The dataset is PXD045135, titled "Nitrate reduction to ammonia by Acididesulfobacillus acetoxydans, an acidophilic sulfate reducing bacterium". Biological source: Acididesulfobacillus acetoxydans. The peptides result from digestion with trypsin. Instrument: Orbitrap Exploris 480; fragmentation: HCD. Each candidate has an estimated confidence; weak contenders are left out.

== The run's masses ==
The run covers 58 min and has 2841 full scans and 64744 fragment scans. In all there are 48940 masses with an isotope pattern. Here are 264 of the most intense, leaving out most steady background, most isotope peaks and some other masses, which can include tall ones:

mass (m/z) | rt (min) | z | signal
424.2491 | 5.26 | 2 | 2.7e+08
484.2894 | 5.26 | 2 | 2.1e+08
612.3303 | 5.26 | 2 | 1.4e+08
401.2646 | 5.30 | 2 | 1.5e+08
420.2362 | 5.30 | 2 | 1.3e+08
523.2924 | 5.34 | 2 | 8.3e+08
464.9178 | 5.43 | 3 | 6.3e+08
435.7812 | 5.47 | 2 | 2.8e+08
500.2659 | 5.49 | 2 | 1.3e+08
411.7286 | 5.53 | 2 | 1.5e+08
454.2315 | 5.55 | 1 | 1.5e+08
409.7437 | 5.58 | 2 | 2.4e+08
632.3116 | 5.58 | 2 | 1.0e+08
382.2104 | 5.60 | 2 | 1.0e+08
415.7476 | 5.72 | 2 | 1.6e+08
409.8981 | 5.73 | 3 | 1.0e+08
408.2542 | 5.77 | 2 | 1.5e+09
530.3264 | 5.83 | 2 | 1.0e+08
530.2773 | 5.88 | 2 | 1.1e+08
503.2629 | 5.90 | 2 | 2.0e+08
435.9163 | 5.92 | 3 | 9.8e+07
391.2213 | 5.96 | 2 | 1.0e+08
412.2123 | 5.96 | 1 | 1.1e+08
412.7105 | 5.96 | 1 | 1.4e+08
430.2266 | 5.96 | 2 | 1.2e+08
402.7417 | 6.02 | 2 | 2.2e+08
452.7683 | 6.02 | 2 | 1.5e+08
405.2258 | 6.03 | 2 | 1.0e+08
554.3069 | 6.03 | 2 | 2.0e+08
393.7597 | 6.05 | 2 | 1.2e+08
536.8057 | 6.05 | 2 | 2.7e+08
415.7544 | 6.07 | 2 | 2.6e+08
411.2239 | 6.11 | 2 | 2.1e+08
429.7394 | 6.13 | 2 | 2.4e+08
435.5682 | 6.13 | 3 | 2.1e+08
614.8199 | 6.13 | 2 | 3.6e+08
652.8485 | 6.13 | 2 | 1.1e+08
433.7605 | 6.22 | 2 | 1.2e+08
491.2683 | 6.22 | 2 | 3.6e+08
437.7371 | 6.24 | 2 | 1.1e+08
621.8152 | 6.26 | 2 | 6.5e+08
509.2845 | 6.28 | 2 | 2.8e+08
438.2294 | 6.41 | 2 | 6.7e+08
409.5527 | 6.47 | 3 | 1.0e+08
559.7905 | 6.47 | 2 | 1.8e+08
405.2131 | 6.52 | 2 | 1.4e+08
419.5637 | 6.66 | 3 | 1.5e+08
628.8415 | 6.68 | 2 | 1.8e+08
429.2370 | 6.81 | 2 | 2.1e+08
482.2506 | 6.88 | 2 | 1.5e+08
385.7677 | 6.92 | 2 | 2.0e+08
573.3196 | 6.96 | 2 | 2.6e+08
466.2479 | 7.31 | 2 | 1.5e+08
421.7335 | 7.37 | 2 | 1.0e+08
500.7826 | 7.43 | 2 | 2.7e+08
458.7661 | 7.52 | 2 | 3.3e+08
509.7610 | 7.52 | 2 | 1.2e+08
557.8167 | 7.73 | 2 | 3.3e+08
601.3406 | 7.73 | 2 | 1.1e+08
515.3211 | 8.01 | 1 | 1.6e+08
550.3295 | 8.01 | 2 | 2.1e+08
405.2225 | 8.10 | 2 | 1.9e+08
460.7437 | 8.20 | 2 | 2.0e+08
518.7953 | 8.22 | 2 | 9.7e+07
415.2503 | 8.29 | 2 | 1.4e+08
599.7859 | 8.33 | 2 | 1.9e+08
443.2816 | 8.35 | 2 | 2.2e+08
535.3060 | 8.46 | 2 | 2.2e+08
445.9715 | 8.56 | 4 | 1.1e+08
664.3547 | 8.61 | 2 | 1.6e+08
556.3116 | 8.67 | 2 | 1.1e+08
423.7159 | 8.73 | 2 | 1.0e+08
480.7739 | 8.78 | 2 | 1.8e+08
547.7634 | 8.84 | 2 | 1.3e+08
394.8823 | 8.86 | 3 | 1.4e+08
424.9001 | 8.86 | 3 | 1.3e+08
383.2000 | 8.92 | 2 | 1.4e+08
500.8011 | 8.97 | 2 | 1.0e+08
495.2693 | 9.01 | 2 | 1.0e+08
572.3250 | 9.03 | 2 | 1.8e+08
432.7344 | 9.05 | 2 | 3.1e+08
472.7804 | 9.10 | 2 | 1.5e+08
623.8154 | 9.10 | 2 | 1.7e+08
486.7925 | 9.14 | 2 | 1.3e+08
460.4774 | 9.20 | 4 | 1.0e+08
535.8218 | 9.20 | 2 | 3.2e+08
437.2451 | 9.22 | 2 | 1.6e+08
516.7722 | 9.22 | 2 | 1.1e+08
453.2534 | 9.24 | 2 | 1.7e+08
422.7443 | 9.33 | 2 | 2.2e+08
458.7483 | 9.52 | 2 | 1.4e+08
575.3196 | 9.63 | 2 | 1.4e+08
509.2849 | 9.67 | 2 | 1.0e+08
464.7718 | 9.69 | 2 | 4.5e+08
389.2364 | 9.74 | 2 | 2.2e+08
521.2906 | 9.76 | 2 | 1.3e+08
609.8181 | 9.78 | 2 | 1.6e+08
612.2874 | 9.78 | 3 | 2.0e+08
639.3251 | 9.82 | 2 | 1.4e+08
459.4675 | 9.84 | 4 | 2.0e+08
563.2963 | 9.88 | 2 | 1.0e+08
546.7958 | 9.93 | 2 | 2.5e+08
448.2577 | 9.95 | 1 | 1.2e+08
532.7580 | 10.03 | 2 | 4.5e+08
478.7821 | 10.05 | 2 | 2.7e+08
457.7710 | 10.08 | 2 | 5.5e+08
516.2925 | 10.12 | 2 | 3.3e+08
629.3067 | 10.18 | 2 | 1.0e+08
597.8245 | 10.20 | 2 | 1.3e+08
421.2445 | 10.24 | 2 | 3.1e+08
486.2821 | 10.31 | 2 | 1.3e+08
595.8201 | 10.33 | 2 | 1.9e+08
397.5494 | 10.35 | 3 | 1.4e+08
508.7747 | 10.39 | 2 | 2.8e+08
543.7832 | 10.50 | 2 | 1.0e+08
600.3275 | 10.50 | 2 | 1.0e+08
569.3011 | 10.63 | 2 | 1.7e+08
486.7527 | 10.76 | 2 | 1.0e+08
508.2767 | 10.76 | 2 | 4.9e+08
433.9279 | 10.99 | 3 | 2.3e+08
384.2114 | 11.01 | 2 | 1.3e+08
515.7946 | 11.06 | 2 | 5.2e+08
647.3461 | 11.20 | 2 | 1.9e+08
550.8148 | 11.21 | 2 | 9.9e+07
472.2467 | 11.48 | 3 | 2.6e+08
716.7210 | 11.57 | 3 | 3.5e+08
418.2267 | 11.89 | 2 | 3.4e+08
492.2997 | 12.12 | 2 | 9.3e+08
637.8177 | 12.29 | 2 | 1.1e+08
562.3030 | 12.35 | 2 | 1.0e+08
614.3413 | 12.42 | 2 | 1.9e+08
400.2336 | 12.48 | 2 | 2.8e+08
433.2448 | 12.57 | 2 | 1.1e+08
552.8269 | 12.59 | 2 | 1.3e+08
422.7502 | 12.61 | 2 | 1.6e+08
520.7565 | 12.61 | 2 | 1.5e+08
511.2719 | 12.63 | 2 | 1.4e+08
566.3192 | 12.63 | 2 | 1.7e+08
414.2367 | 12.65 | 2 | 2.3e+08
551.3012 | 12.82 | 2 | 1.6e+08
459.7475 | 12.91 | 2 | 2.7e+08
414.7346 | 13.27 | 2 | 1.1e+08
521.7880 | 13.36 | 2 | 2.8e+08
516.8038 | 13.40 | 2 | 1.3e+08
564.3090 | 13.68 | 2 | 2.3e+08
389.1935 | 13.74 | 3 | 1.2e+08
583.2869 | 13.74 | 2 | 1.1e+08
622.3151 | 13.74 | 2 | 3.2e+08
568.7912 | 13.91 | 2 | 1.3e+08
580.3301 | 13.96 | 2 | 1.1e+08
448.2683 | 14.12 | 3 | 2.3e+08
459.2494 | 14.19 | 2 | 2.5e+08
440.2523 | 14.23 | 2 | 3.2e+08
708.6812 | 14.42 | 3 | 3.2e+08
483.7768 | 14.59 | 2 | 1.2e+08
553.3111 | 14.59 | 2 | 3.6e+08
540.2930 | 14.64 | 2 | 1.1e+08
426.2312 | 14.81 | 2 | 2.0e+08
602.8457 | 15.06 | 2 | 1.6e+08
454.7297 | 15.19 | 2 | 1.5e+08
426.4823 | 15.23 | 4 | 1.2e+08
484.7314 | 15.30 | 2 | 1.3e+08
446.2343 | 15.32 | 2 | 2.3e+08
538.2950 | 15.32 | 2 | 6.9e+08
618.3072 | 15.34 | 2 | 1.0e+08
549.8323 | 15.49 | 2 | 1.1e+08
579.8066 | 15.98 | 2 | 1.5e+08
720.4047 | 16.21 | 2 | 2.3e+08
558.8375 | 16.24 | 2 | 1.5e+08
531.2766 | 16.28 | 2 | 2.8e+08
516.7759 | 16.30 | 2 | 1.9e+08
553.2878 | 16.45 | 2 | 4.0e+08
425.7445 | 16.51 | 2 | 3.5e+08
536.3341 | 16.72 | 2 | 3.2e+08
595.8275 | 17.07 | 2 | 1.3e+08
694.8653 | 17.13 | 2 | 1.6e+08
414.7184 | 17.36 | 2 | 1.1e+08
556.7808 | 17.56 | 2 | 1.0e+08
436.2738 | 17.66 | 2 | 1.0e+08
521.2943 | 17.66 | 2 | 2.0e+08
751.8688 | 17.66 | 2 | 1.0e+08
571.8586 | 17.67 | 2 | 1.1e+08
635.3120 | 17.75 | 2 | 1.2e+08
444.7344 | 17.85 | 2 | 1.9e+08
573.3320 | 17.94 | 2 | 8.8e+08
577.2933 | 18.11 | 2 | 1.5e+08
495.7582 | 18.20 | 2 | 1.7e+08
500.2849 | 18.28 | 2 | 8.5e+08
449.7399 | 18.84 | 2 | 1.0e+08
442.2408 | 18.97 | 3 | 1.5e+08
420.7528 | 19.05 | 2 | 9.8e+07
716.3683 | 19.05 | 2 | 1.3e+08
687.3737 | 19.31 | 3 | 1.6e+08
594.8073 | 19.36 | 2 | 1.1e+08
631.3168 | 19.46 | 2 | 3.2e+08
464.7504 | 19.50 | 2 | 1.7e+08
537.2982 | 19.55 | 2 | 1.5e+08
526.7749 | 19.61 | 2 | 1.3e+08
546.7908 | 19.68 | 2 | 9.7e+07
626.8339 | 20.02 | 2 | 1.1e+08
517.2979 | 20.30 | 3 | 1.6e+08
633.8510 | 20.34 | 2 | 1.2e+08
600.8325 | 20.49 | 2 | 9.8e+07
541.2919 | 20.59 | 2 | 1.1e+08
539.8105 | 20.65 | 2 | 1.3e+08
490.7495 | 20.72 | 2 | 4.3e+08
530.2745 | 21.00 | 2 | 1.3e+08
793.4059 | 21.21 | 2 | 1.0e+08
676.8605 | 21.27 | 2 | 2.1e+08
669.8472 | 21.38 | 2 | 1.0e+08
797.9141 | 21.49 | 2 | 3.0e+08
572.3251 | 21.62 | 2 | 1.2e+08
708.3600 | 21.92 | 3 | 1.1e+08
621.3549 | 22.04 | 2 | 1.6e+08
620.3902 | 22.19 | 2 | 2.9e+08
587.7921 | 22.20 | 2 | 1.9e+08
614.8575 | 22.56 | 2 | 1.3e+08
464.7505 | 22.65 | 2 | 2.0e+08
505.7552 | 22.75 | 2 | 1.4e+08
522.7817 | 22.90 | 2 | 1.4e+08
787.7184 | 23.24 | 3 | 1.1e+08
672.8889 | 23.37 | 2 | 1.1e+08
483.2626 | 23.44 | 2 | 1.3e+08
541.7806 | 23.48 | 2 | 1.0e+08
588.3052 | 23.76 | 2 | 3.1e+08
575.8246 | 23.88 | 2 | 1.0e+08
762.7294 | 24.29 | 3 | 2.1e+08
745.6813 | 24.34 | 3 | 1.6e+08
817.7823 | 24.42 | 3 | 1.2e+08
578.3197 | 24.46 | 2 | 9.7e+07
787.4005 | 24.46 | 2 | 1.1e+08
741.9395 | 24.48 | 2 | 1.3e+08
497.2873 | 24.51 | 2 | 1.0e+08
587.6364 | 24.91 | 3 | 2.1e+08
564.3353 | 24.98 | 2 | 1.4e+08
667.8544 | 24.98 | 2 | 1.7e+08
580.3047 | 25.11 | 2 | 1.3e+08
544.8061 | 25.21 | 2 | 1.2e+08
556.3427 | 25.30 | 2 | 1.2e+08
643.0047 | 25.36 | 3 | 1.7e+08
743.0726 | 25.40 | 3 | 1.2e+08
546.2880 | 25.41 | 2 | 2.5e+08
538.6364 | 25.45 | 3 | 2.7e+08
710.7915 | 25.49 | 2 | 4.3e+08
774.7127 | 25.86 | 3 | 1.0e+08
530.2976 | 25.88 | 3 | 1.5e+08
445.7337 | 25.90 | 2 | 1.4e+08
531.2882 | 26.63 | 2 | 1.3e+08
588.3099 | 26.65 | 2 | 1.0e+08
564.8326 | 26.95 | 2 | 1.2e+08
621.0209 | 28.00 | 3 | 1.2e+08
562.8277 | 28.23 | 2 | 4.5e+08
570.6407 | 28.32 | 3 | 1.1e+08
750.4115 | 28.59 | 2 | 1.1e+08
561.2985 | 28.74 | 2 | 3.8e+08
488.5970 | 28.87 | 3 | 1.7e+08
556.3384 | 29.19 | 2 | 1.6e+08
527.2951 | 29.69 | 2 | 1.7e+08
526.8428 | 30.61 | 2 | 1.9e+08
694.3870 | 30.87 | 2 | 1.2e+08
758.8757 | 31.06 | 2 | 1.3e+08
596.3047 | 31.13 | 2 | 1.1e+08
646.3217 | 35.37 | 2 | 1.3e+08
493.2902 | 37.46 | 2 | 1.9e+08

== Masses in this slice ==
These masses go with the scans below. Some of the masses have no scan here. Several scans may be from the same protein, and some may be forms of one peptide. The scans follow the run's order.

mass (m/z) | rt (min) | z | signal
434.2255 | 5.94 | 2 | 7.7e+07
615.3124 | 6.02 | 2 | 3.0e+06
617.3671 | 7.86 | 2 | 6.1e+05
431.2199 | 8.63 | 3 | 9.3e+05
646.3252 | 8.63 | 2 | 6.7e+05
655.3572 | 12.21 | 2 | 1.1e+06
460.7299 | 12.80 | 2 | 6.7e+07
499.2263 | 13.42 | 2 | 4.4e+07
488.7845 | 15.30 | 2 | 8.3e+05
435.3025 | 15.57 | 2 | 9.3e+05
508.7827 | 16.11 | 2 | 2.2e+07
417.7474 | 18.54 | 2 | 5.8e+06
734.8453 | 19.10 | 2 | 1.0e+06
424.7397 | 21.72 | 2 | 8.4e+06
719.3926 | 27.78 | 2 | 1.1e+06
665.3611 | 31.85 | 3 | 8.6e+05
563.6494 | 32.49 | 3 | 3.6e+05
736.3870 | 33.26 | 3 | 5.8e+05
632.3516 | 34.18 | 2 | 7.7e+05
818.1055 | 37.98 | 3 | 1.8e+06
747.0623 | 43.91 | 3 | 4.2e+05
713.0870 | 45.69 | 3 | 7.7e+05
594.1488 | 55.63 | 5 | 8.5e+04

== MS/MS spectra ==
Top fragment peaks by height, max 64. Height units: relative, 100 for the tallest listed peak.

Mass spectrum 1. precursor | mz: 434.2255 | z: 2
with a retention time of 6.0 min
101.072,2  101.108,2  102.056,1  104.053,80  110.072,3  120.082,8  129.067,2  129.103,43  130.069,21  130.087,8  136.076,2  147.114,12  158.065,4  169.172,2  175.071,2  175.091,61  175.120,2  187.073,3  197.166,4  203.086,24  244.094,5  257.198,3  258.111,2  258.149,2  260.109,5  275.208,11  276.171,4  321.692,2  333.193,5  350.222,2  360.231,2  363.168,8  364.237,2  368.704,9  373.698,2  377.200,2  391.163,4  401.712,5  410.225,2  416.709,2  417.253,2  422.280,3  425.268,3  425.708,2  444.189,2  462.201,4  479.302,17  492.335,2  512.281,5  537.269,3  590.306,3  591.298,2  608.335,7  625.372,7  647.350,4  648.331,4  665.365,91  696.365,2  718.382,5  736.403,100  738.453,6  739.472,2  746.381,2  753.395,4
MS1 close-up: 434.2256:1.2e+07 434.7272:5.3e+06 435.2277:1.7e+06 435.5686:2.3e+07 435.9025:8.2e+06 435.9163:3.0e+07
ID: MAGEGFKK (99%)
Fragment annotation: int. AG-CO (101.07) | immonium K (101.11) | immonium E (102.06) | immonium M (104.05) | immonium F (120.08) | int. AG (129.07) | y1-H2O (129.10) | y1-NH3 (130.09) | y1 (147.11) | a2 (175.09) | int. GE (187.07) | b2 (203.09) | int. GEG (244.09) | y2-H2O (257.20) | int. AGE (258.11) | b3 (260.11) | y2 (275.21) | int. FK (276.17) | int. GFK (333.19) | y7++ (368.70) | int. GEGF (391.16) | y3 (422.28) | p-NH3++ (425.71) | y4 (479.30) | y5 (608.34) | y6-H2O (647.35) | y6-NH3 (648.33) | y6 (665.37) | y7-H2O (718.38) | y7 (736.40)

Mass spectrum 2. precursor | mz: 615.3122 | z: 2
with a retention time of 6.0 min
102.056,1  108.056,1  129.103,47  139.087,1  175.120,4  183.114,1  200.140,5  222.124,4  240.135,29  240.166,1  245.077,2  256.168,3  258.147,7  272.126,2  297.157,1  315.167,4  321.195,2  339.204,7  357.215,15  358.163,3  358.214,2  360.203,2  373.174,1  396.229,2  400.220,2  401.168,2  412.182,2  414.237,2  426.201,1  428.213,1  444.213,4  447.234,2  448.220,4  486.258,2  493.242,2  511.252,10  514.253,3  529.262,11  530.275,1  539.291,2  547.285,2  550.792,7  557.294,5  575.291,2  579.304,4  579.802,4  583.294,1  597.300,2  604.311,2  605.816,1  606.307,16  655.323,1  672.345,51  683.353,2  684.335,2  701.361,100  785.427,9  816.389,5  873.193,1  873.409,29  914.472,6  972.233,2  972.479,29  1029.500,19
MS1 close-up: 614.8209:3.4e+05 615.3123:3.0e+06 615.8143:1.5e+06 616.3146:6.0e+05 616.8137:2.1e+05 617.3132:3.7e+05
ID: EKVGDPGVSGER (99%)
Fragment annotation: a1 (102.06) | y1 (175.12) | b2-H2O (240.14) | b2 (258.15) | int. VGD (272.13) | b3-H2O (339.20) | b3 (357.22) | int. VSGE (373.17) | b4-H2O (396.23) | int. KVGD (400.22) | b4 (414.24) | y4 (448.22) | b5-H2O (511.25) | b5 (529.26) | y5 (547.29) | y11++ (550.79) | y6 (604.31) | p-H2O++ (606.31) | y7-H2O (683.35) | y7-NH3 (684.34) | y7 (701.36) | y8 (816.39) | y9 (873.41) | y10 (972.48)

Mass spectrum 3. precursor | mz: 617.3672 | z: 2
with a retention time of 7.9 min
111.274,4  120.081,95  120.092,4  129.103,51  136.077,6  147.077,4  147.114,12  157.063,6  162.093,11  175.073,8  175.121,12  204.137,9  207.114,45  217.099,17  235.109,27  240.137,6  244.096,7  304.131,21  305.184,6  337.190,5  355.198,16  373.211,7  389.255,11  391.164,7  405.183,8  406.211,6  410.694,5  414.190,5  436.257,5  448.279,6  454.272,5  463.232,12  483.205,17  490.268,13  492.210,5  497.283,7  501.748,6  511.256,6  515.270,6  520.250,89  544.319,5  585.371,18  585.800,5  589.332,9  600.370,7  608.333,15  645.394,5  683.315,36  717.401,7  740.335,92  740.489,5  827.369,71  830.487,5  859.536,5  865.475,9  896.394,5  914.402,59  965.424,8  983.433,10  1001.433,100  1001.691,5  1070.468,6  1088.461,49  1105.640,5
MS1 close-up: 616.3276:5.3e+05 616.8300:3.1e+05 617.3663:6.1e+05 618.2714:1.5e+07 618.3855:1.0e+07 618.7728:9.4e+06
ID: KVM[+15.9949]TIAGLKEK (90%)
Fragment annotation: y1-H2O (129.10) | y1 (147.11) | b10++ (544.32) | p-CH4SO++ (585.37) | b5 (589.33) | y6 (645.39) | b7 (717.40) | b8 (830.49) | y8 (859.54) | y10 (1105.64)
Likely interfering peptide: FSSSSGYGGGSSR (2+), giving y1 (175.12) | b2 (235.11) | y4 (406.21) | y5 (463.23) | y6 (520.25) | y7 (683.32) | y8 (740.34) | y9 (827.37) | y10 (914.40) | y11 (1001.43)

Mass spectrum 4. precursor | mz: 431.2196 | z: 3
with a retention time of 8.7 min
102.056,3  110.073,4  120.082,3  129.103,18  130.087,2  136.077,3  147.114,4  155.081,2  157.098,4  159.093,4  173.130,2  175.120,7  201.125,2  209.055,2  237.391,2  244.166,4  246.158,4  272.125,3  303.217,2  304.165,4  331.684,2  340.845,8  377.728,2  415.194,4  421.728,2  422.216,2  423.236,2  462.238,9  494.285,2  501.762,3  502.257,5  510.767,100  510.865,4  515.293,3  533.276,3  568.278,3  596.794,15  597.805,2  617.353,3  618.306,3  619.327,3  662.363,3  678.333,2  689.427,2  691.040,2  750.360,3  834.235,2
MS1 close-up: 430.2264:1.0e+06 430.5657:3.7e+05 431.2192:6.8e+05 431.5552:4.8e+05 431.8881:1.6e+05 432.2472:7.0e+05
ID: VGDPGVSGERYR (99%)
Fragment annotation: immonium E (102.06) | a2 (129.10) | immonium Y (136.08) | int. PG (155.08) | b2 (157.10) | y1 (175.12) | b3 (272.13) | y9+++ (340.85) | y8++ (462.24) | y3 (494.29) | y9-H2O++ (501.76) | y9-NH3++ (502.26) | y9++ (510.77) | y10++ (568.28) | y11++ (596.79) | y6-NH3 (750.36)

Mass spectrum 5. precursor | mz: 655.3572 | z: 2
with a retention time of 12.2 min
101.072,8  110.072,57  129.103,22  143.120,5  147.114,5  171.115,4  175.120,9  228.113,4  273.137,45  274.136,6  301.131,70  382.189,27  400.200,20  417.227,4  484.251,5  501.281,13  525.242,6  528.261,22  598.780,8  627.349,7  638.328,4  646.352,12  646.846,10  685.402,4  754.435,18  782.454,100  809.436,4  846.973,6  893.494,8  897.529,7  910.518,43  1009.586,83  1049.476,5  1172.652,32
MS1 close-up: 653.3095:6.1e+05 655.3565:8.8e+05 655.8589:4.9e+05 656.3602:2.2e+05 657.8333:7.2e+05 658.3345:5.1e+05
ID: HYVQPALPQTR (99%)
Fragment annotation: immonium Q (101.07) | immonium H (110.07) | y1 (175.12) | a2 (273.14) | b2 (301.13) | b3-H2O (382.19) | b3 (400.20) | y4-NH3 (484.25) | y4 (501.28) | b4 (528.26) | p-H2O++ (646.35) | p-NH3++ (646.85) | y6 (685.40) | y7 (782.45) | b7 (809.44) | y8-NH3 (893.49) | y8 (910.52) | y9 (1009.59) | y10 (1172.65)

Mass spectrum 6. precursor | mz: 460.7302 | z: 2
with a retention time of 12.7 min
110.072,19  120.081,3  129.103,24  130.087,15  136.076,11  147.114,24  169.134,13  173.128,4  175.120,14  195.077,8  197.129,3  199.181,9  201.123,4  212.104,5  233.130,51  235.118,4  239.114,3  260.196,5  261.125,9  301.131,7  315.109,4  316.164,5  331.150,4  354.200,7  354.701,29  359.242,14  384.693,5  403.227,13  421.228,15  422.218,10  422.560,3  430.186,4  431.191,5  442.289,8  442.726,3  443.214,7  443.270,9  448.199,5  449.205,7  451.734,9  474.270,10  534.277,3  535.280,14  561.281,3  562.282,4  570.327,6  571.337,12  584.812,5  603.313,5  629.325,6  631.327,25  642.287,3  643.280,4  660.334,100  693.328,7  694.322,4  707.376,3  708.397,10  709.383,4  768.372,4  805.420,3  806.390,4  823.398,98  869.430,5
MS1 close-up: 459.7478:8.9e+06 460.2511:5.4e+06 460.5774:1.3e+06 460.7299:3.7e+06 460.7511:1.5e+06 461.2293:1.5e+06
ID: PYGEDALR (99%)
Fragment annotation: immonium Y (136.08) | y1 (175.12) | a2 (233.13) | b2 (261.13) | y3 (359.24) | y4 (474.27) | y5 (603.31) | y6 (660.33) | y7 (823.40)

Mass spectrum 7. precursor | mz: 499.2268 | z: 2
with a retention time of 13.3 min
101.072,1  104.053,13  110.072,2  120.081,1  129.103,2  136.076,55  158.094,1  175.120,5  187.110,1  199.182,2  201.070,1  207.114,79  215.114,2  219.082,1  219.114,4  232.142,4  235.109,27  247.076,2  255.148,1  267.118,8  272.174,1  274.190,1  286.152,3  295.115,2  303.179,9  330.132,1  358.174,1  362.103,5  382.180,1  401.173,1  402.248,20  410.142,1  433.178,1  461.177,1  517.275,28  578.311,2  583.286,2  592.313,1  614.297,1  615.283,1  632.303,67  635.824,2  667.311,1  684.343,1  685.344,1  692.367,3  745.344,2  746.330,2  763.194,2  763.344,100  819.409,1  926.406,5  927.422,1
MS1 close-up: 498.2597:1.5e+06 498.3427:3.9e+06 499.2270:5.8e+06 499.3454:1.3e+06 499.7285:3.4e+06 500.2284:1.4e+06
ID: AYMDDVAGR (99%)
Fragment annotation: immonium M (104.05) | immonium Y (136.08) | y1-NH3 (158.09) | y1 (175.12) | a2 (207.11) | y2-NH3 (215.11) | int. MD-CO (219.08) | y2 (232.14) | b2 (235.11) | int. MD (247.08) | int. YM-CO (267.12) | y3-NH3 (286.15) | int. YM (295.12) | y3 (303.18) | int. DDV (330.13) | int. MDD (362.10) | y7++ (382.18) | y4 (402.25) | int. YMD (410.14) | y5 (517.28) | y6-H2O (614.30) | y6 (632.30) | y7 (763.34) | y8 (926.41)

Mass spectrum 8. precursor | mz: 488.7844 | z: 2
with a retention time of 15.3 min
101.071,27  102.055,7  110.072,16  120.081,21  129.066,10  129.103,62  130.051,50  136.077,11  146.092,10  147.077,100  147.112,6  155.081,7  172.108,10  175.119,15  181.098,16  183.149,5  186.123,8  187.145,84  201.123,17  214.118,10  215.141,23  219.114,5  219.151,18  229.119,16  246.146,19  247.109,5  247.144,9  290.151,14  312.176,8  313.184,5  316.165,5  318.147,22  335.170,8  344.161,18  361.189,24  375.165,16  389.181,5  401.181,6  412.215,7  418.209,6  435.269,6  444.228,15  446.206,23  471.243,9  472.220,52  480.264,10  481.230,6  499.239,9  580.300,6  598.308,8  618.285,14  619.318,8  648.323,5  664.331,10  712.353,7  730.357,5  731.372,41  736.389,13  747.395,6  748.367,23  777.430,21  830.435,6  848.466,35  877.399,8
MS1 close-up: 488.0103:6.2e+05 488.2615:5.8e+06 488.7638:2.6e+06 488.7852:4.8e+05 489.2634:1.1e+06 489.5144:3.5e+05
ID: KAINDFIR (90%)
Fragment annotation: immonium F (120.08) | y1 (175.12) | y3 (435.27) | p-NH3++ (480.26) | y5 (664.33) | y6 (777.43) | y7 (848.47)

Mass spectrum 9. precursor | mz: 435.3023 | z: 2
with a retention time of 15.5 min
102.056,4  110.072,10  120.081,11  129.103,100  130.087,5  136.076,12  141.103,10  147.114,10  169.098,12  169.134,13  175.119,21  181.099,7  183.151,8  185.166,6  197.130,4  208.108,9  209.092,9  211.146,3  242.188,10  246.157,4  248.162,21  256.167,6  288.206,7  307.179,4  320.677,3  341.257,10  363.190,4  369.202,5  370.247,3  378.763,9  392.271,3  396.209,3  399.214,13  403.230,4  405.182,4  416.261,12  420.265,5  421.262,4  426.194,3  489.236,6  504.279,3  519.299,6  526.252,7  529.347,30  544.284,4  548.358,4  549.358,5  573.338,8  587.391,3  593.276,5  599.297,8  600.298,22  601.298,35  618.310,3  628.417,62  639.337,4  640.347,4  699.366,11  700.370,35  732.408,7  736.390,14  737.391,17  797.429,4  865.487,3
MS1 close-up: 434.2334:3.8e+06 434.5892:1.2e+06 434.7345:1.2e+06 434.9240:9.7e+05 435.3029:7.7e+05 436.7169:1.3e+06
ID: LKVLGIAR (99%)
Fragment annotation: y1 (175.12) | b2 (242.19) | y2 (246.16) | b3 (341.26) | y7-NH3++ (370.25) | y7++ (378.76) | y4 (416.26) | y5 (529.35) | y6 (628.42)
Likely interfering peptide: QPVIKPLYDTK (3+), giving y1 (147.11) | y2 (248.16) | y3 (363.19) | y4 (526.25) | y5 (639.34) | y6 (736.39)

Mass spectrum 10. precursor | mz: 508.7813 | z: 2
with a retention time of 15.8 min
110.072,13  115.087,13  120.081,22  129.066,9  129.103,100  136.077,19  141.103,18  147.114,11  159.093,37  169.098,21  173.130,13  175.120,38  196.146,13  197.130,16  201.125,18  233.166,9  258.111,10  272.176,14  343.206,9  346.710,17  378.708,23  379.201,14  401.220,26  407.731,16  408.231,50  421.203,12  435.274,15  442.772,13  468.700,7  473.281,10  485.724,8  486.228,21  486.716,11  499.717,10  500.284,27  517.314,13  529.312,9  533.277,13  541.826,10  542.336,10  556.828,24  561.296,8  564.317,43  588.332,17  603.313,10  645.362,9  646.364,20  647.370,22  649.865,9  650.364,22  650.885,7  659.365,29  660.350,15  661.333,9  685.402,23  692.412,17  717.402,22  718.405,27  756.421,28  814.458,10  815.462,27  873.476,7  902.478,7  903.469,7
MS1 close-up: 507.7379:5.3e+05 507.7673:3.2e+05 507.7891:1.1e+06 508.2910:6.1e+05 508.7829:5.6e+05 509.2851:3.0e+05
ID: VGSAGKQDVR (20%); else FIPADGGIAR (10%)
More than one peptide fits the precursor and some of the fragments.
Fragment annotation (top candidate): a2 (129.10) | y1 (175.12) | y7-NH3++ (378.71) | b6 (500.28) | y5 (645.36)

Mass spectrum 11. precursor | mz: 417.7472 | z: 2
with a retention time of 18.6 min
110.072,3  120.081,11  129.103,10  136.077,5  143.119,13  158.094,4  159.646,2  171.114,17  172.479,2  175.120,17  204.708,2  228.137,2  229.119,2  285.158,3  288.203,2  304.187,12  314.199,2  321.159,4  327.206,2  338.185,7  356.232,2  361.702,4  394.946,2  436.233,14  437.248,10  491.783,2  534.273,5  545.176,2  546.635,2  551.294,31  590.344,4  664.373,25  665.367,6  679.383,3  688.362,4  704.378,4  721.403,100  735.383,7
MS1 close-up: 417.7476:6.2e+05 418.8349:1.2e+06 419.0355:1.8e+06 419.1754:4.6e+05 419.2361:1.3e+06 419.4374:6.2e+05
ID: IGLNVYR (99%)
Fragment annotation: immonium Y (136.08) | a2 (143.12) | y1-NH3 (158.09) | b2 (171.11) | y1 (175.12) | int. LN (228.14) | int. GLN (285.16) | y2-NH3 (321.16) | int. LNV (327.21) | y2 (338.19) | y3 (437.25) | y4-NH3 (534.27) | y4 (551.29) | y5 (664.37) | y6-NH3 (704.38) | y6 (721.40)

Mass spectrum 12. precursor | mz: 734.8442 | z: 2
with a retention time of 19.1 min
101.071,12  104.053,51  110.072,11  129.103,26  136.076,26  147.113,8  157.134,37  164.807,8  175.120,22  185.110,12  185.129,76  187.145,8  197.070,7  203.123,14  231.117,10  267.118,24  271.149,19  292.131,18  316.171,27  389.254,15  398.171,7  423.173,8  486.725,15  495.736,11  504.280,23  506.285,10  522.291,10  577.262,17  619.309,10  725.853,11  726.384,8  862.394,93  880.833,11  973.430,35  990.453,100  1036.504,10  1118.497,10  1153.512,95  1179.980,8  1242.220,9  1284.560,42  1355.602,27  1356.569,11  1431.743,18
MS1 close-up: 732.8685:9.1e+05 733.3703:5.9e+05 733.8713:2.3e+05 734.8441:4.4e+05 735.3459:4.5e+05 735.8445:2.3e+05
ID: IAMYQENDDLTR (99%)
Fragment annotation: immonium Q (101.07) | immonium M (104.05) | immonium Y (136.08) | a2 (157.13) | y1 (175.12) | b2 (185.13) | int. YQ (292.13) | b3 (316.17) | y3 (389.25) | int. MYQ (423.17) | y8-H2O++ (486.73) | y8++ (495.74) | y4 (504.28) | y9++ (577.26) | y5 (619.31) | y7 (862.39) | y8-NH3 (973.43) | y8 (990.45) | y9 (1153.51) | y10 (1284.56) | y11 (1355.60)

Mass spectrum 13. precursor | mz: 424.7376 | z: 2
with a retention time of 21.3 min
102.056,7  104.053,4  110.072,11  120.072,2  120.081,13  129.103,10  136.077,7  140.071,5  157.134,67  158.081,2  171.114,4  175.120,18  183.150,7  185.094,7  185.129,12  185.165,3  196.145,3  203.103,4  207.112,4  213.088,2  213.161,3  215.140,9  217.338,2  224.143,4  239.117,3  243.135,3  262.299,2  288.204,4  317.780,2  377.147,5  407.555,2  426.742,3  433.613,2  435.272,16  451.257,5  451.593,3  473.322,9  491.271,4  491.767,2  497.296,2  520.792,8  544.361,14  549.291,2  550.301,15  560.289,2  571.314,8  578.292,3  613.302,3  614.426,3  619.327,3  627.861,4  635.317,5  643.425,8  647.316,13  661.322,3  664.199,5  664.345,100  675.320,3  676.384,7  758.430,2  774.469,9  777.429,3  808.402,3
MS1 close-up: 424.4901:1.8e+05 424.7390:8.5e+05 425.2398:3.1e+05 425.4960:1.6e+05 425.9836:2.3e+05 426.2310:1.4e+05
Compared with scan 8, this peptide measures about 128.09 Da lighter. Shared peaks include that scan's y1, y3, y5 and y6.
ID: AINDFIR (99%)
Fragment annotation: immonium F (120.08) | a2 (157.13) | y1 (175.12) | b2 (185.13) | y2 (288.20) | int. NDF (377.15) | y3 (435.27) | y4 (550.30) | y5-NH3 (647.32) | y5 (664.35) | y6 (777.43)

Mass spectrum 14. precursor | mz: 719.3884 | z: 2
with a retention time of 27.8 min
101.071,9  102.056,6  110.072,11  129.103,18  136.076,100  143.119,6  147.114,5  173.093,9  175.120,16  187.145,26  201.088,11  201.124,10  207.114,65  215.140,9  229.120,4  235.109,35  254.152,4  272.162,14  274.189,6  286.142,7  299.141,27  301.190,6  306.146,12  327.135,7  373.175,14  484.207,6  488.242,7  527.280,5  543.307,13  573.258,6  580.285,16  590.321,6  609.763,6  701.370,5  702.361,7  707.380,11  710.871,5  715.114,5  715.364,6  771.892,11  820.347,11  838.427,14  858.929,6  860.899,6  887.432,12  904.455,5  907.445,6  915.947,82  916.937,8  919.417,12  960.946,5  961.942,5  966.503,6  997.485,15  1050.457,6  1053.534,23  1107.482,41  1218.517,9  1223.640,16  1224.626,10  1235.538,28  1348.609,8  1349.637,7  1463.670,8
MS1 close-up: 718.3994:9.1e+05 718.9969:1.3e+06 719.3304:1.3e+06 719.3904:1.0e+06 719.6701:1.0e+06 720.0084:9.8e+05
ID: TLGLSQTFDTLNK (90%)
Fragment annotation: immonium Q (101.07) | y1-H2O (129.10) | y1 (147.11) | a2 (187.15) | b2 (215.14) | b3-H2O (254.15) | b3 (272.16) | y5 (590.32) | b7 (701.37) | p-NH3++ (710.87) | y7 (838.43) | y8 (966.50) | y9 (1053.53) | y11 (1223.64)

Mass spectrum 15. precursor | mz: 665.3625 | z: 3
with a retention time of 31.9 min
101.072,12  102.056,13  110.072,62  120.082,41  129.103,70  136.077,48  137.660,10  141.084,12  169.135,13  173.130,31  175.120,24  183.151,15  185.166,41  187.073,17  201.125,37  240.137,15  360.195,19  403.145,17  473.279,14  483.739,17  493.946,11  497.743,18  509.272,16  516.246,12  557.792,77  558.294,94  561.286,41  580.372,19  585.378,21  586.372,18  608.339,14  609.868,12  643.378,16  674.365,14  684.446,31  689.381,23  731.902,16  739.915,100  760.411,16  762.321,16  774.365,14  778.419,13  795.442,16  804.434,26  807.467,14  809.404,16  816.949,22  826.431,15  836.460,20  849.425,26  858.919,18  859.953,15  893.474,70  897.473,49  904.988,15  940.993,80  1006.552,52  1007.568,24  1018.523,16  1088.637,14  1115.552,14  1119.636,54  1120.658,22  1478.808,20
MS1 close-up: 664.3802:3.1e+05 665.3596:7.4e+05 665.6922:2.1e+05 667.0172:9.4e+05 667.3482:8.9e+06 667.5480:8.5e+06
ID: ISGEEPYVLLGFKPGMTR (90%)
Fragment annotation: immonium E (102.06) | immonium F (120.08) | immonium Y (136.08) | a2 (173.13) | y1 (175.12) | int. GE (187.07) | b2 (201.13) | b3-H2O (240.14) | int. PYV (360.20) | int. PYVL (473.28) | y5 (561.29) | y11++ (609.87) | y6 (689.38) | y13++ (739.92) | y14-H2O++ (795.44) | y14++ (804.43) | y7 (836.46) | b16++ (859.95) | y8 (893.47) | y16++ (897.47) | y17++ (940.99) | y9 (1006.55) | y10 (1119.64) | y13 (1478.81)

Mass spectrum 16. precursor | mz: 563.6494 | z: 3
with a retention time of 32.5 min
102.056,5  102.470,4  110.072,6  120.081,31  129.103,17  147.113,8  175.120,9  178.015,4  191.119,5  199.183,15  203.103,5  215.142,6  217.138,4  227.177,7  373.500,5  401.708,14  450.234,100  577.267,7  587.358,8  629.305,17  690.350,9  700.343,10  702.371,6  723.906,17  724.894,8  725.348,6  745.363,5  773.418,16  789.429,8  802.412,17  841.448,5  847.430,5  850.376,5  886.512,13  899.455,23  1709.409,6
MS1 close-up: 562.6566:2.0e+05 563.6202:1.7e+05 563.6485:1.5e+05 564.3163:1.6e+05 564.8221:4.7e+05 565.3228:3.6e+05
ID: LLDYNALLADQQLAK (99%)
Fragment annotation: y1-H2O (129.10) | y1 (147.11) | a2 (199.18) | b2 (227.18) | y5 (587.36) | b6 (690.35) | y6 (702.37) | y7 (773.42) | y8 (886.51)

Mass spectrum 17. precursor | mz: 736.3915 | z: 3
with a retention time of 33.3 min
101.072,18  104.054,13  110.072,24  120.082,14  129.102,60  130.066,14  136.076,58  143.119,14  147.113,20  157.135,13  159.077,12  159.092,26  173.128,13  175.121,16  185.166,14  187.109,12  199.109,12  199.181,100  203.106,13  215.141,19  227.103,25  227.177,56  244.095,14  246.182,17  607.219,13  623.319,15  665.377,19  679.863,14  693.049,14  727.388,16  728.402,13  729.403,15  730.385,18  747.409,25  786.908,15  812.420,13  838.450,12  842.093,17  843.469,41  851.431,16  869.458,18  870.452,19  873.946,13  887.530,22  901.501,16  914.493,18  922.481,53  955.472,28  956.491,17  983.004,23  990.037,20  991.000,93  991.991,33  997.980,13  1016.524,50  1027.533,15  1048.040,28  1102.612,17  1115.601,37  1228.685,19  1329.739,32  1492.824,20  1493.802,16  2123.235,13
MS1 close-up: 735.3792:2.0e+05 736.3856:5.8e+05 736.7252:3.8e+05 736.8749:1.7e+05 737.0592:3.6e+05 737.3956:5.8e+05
ID: ILAGDNMYTLVDEARLGEVK (99%)
Fragment annotation: immonium M (104.05) | y1-H2O (129.10) | immonium Y (136.08) | y1 (147.11) | a2 (199.18) | int. TL (215.14) | b2 (227.18) | int. AGD (244.10) | y2 (246.18) | y12++ (665.38) | p-H2O+++ (730.39) | y14++ (812.42) | y15++ (869.46) | y8 (901.50) | y17++ (955.47) | y18++ (991.00) | y9 (1016.52) | y10 (1115.60) | y11 (1228.69) | y12 (1329.74) | y13 (1492.82)

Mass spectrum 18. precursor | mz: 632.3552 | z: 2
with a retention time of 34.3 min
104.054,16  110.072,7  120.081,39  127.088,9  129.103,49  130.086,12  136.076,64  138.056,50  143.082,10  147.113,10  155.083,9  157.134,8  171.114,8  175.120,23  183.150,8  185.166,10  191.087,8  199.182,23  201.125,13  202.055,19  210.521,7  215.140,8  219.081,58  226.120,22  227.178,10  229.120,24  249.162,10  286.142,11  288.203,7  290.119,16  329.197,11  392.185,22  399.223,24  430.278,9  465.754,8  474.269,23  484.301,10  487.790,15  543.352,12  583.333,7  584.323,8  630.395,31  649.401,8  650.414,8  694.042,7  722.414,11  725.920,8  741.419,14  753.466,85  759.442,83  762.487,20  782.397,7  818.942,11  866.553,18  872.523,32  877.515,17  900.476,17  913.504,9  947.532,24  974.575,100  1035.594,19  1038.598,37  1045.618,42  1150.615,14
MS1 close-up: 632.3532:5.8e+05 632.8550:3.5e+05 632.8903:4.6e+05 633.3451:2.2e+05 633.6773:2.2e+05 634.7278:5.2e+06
ID: LDYLESLALAR (99%)
Fragment annotation: immonium Y (136.08) | y1 (175.12) | a2 (201.13) | b2 (229.12) | b3 (392.19) | y4 (430.28) | y6 (630.40) | y7-H2O (741.42) | y7 (759.44) | y8 (872.52) | y9 (1035.59) | y10 (1150.62)

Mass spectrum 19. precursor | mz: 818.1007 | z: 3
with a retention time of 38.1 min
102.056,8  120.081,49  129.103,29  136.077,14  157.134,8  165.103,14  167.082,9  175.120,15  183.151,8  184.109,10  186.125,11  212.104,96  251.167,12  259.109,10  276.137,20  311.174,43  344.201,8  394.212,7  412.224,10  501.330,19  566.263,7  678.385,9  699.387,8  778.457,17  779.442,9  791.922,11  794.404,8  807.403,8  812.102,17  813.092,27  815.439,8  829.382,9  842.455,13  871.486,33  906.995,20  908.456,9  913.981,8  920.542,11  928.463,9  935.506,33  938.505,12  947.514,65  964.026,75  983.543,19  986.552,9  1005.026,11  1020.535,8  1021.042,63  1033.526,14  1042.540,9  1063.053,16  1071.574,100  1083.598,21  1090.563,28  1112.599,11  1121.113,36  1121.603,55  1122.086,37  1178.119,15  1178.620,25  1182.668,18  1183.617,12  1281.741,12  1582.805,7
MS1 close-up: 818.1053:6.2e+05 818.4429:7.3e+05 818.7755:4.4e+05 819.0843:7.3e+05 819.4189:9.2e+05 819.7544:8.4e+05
ID: PNVTNGGAGESLALLLEEADLRGR (99%)
Fragment annotation: immonium E (102.06) | y1 (175.12) | a2 (184.11) | b2 (212.10) | y4++ (251.17) | b3 (311.17) | y6++ (344.20) | b4-H2O (394.21) | b4 (412.22) | y4 (501.33) | b6-NH3 (566.26) | y12++ (678.39) | y14++ (778.46) | p-H2O+++ (812.10) | y16++ (871.49) | y17++ (907.00) | y8-NH3 (928.46) | y18++ (935.51) | y19++ (964.03) | y20++ (1021.04) | y21-NH3++ (1063.05) | y21++ (1071.57) | y22-NH3++ (1112.60) | y22++ (1121.11) | y23++ (1178.12) | y23++ isotope (1178.62)
Likely interfering peptide: FQNGDPLTADDVVYTFNRLAAK (3+), giving b2 (276.14) | y8 (920.54) | y9 (1083.60) | y10 (1182.67) | y11 (1281.74)

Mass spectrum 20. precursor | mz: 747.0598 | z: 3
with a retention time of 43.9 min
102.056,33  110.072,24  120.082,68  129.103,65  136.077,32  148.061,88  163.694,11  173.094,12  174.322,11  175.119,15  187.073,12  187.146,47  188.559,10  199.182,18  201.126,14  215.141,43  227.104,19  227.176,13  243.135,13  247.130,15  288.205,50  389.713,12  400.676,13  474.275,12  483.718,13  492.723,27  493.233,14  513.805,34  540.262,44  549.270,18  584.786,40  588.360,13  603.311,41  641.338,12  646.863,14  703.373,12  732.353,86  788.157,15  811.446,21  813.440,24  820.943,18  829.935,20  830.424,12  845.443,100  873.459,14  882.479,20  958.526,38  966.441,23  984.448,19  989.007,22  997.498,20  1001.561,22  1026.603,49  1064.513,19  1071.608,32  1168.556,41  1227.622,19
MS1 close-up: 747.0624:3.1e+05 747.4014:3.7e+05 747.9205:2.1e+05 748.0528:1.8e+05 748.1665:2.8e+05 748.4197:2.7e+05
ID: PNVTNGGAGESLALLLEEADLR (90%)
Fragment annotation: immonium E (102.06) | y1 (175.12) | y2 (288.21) | y4 (474.28) | y5 (603.31) | y6 (732.35) | y7 (845.44) | y8 (958.53) | b11-H2O (966.44) | b11 (984.45) | y9 (1071.61) | b13 (1168.56)

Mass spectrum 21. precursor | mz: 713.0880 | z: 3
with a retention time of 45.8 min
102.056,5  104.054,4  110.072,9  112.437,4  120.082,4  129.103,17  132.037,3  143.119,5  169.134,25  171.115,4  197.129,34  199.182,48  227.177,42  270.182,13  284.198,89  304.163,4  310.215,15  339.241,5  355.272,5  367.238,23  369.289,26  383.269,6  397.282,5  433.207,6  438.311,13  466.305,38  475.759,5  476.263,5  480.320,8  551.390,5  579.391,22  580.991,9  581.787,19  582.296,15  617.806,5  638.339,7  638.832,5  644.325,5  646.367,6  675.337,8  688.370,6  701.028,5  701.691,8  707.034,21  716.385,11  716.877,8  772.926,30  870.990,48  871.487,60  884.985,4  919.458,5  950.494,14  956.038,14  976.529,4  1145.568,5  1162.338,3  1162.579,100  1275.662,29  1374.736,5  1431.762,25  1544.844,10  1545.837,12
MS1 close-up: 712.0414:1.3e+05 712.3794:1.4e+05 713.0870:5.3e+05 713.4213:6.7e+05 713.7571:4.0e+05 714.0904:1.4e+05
ID: ILGLPVLGVIPDFKLEERE (99%)
Fragment annotation: immonium E (102.06) | immonium F (120.08) | int. LG-CO (143.12) | int. PV-CO (169.13) | int. LG (171.12) | int. PV (197.13) | a2 (199.18) | b2 (227.18) | int. VLG (270.18) | b3 (284.20) | y2 (304.16) | int. LPV (310.22) | int. GLPV (367.24) | a4 (369.29) | int. LGVI (383.27) | b4 (397.28) | y3 (433.21) | int. PVLGV (466.31) | y7++ (475.76) | y7++ isotope (476.26) | int. PVLGVI (579.39) | y9++ (581.79) | y10++ (638.34) | y5 (675.34) | y12++ (716.39) | y13++ (772.93) | y15++ (870.99) | y15++ isotope (871.49) | y7 (950.49) | y17++ (956.04) | y9-NH3 (1145.57) | y9 (1162.58) | y10 (1275.66) | y11 (1374.74) | y12 (1431.76) | y13 (1544.84) | y13 isotope (1545.84)

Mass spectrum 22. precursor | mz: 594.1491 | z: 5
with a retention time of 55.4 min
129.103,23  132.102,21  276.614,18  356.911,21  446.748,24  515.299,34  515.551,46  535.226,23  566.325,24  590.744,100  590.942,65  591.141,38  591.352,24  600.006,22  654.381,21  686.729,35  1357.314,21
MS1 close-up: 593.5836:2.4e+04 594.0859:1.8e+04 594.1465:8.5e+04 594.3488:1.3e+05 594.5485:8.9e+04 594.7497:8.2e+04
ID: no reliable match

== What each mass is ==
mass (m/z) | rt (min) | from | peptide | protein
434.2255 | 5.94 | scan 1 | MAGEGFKK | panB
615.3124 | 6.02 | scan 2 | EKVGDPGVSGER | 2-hydroxyglutaryl-CoA dehydratase, D-component (A0A8S0WFN1)
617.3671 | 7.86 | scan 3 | KVM[+15.9949]TIAGLKEK | panB
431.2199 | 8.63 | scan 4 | VGDPGVSGERYR | 2-hydroxyglutaryl-CoA dehydratase, D-component (A0A8S0WFN1)
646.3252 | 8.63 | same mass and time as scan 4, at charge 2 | VGDPGVSGERYR | 2-hydroxyglutaryl-CoA dehydratase, D-component (A0A8S0WFN1)
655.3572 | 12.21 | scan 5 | HYVQPALPQTR | 2-hydroxyglutaryl-CoA dehydratase, D-component (A0A8S0WFN1)
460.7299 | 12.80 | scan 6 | PYGEDALR | panB
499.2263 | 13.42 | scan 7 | AYMDDVAGR | panB
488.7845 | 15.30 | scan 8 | KAINDFIR | Uroporphyrinogen decarboxylase (A0A8S0WN06)
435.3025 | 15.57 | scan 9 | LKVLGIAR | cheB
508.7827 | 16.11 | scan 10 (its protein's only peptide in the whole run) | VGSAGKQDVR (only a guess) | Uncharacterized protein (A0A8S0WIM6), if the peptide is right (rests on one peptide)
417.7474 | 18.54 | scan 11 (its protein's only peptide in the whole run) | IGLNVYR | Uncharacterized protein (A0A8S0VWH3) (rests on one peptide)
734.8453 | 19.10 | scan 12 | IAMYQENDDLTR | Methionine synthase (A0A8S0WF89)
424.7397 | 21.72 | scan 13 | AINDFIR | Uroporphyrinogen decarboxylase (A0A8S0WN06)
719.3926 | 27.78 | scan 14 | TLGLSQTFDTLNK | Capsular polysaccharide biosynthesis protein (A0A8S0X1I8)
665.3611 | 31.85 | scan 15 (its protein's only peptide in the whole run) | ISGEEPYVLLGFKPGMTR | Phosphohexomutase (A0A8S0WF79) (rests on one peptide)
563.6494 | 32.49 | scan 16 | LLDYNALLADQQLAK | Capsular polysaccharide biosynthesis protein (A0A8S0X1I8)
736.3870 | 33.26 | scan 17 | ILAGDNMYTLVDEARLGEVK | H(+)/Cl(-) exchange transporter ClcA (A0A8S0X381)
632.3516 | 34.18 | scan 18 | LDYLESLALAR | 2-hydroxyglutaryl-CoA dehydratase, D-component (A0A8S0WFN1)
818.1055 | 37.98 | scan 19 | PNVTNGGAGESLALLLEEADLRGR | 2-hydroxyglutaryl-CoA dehydratase, D-component (A0A8S0WFN1)
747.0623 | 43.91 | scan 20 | PNVTNGGAGESLALLLEEADLR | 2-hydroxyglutaryl-CoA dehydratase, D-component (A0A8S0WFN1)
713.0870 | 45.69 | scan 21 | ILGLPVLGVIPDFKLEERE | Capsular polysaccharide biosynthesis protein (A0A8S0X1I8)
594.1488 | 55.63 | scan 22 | unlabelled | -

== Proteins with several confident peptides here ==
- Scans 1, 3, 6 and 7: 4 peptides of 3-methyl-2-oxobutanoate hydroxymethyltransferase (panB, A0A8S0VW86). These scans cover residues 2-9, 12-22, 258-266 and 289-296 of its 299 residues.
- Scans 2, 4, 5, 18, 19 and 20: 6 peptides of 2-hydroxyglutaryl-CoA dehydratase, D-component (DEACI_1855, A0A8S0WFN1). These scans cover residues 2-25, 260-273, 308-318 and 347-357 of its 416 residues.
- Scans 8 and 13: 2 peptides of Uroporphyrinogen decarboxylase (DEACI_1567, A0A8S0WN06). These scans cover residues 246-253 of its 377 residues.
- Scans 14, 16 and 21: 3 peptides of Capsular polysaccharide biosynthesis protein (DEACI_2067, A0A8S0X1I8). These scans cover residues 69-83, 101-113 and 217-235 of its 235 residues.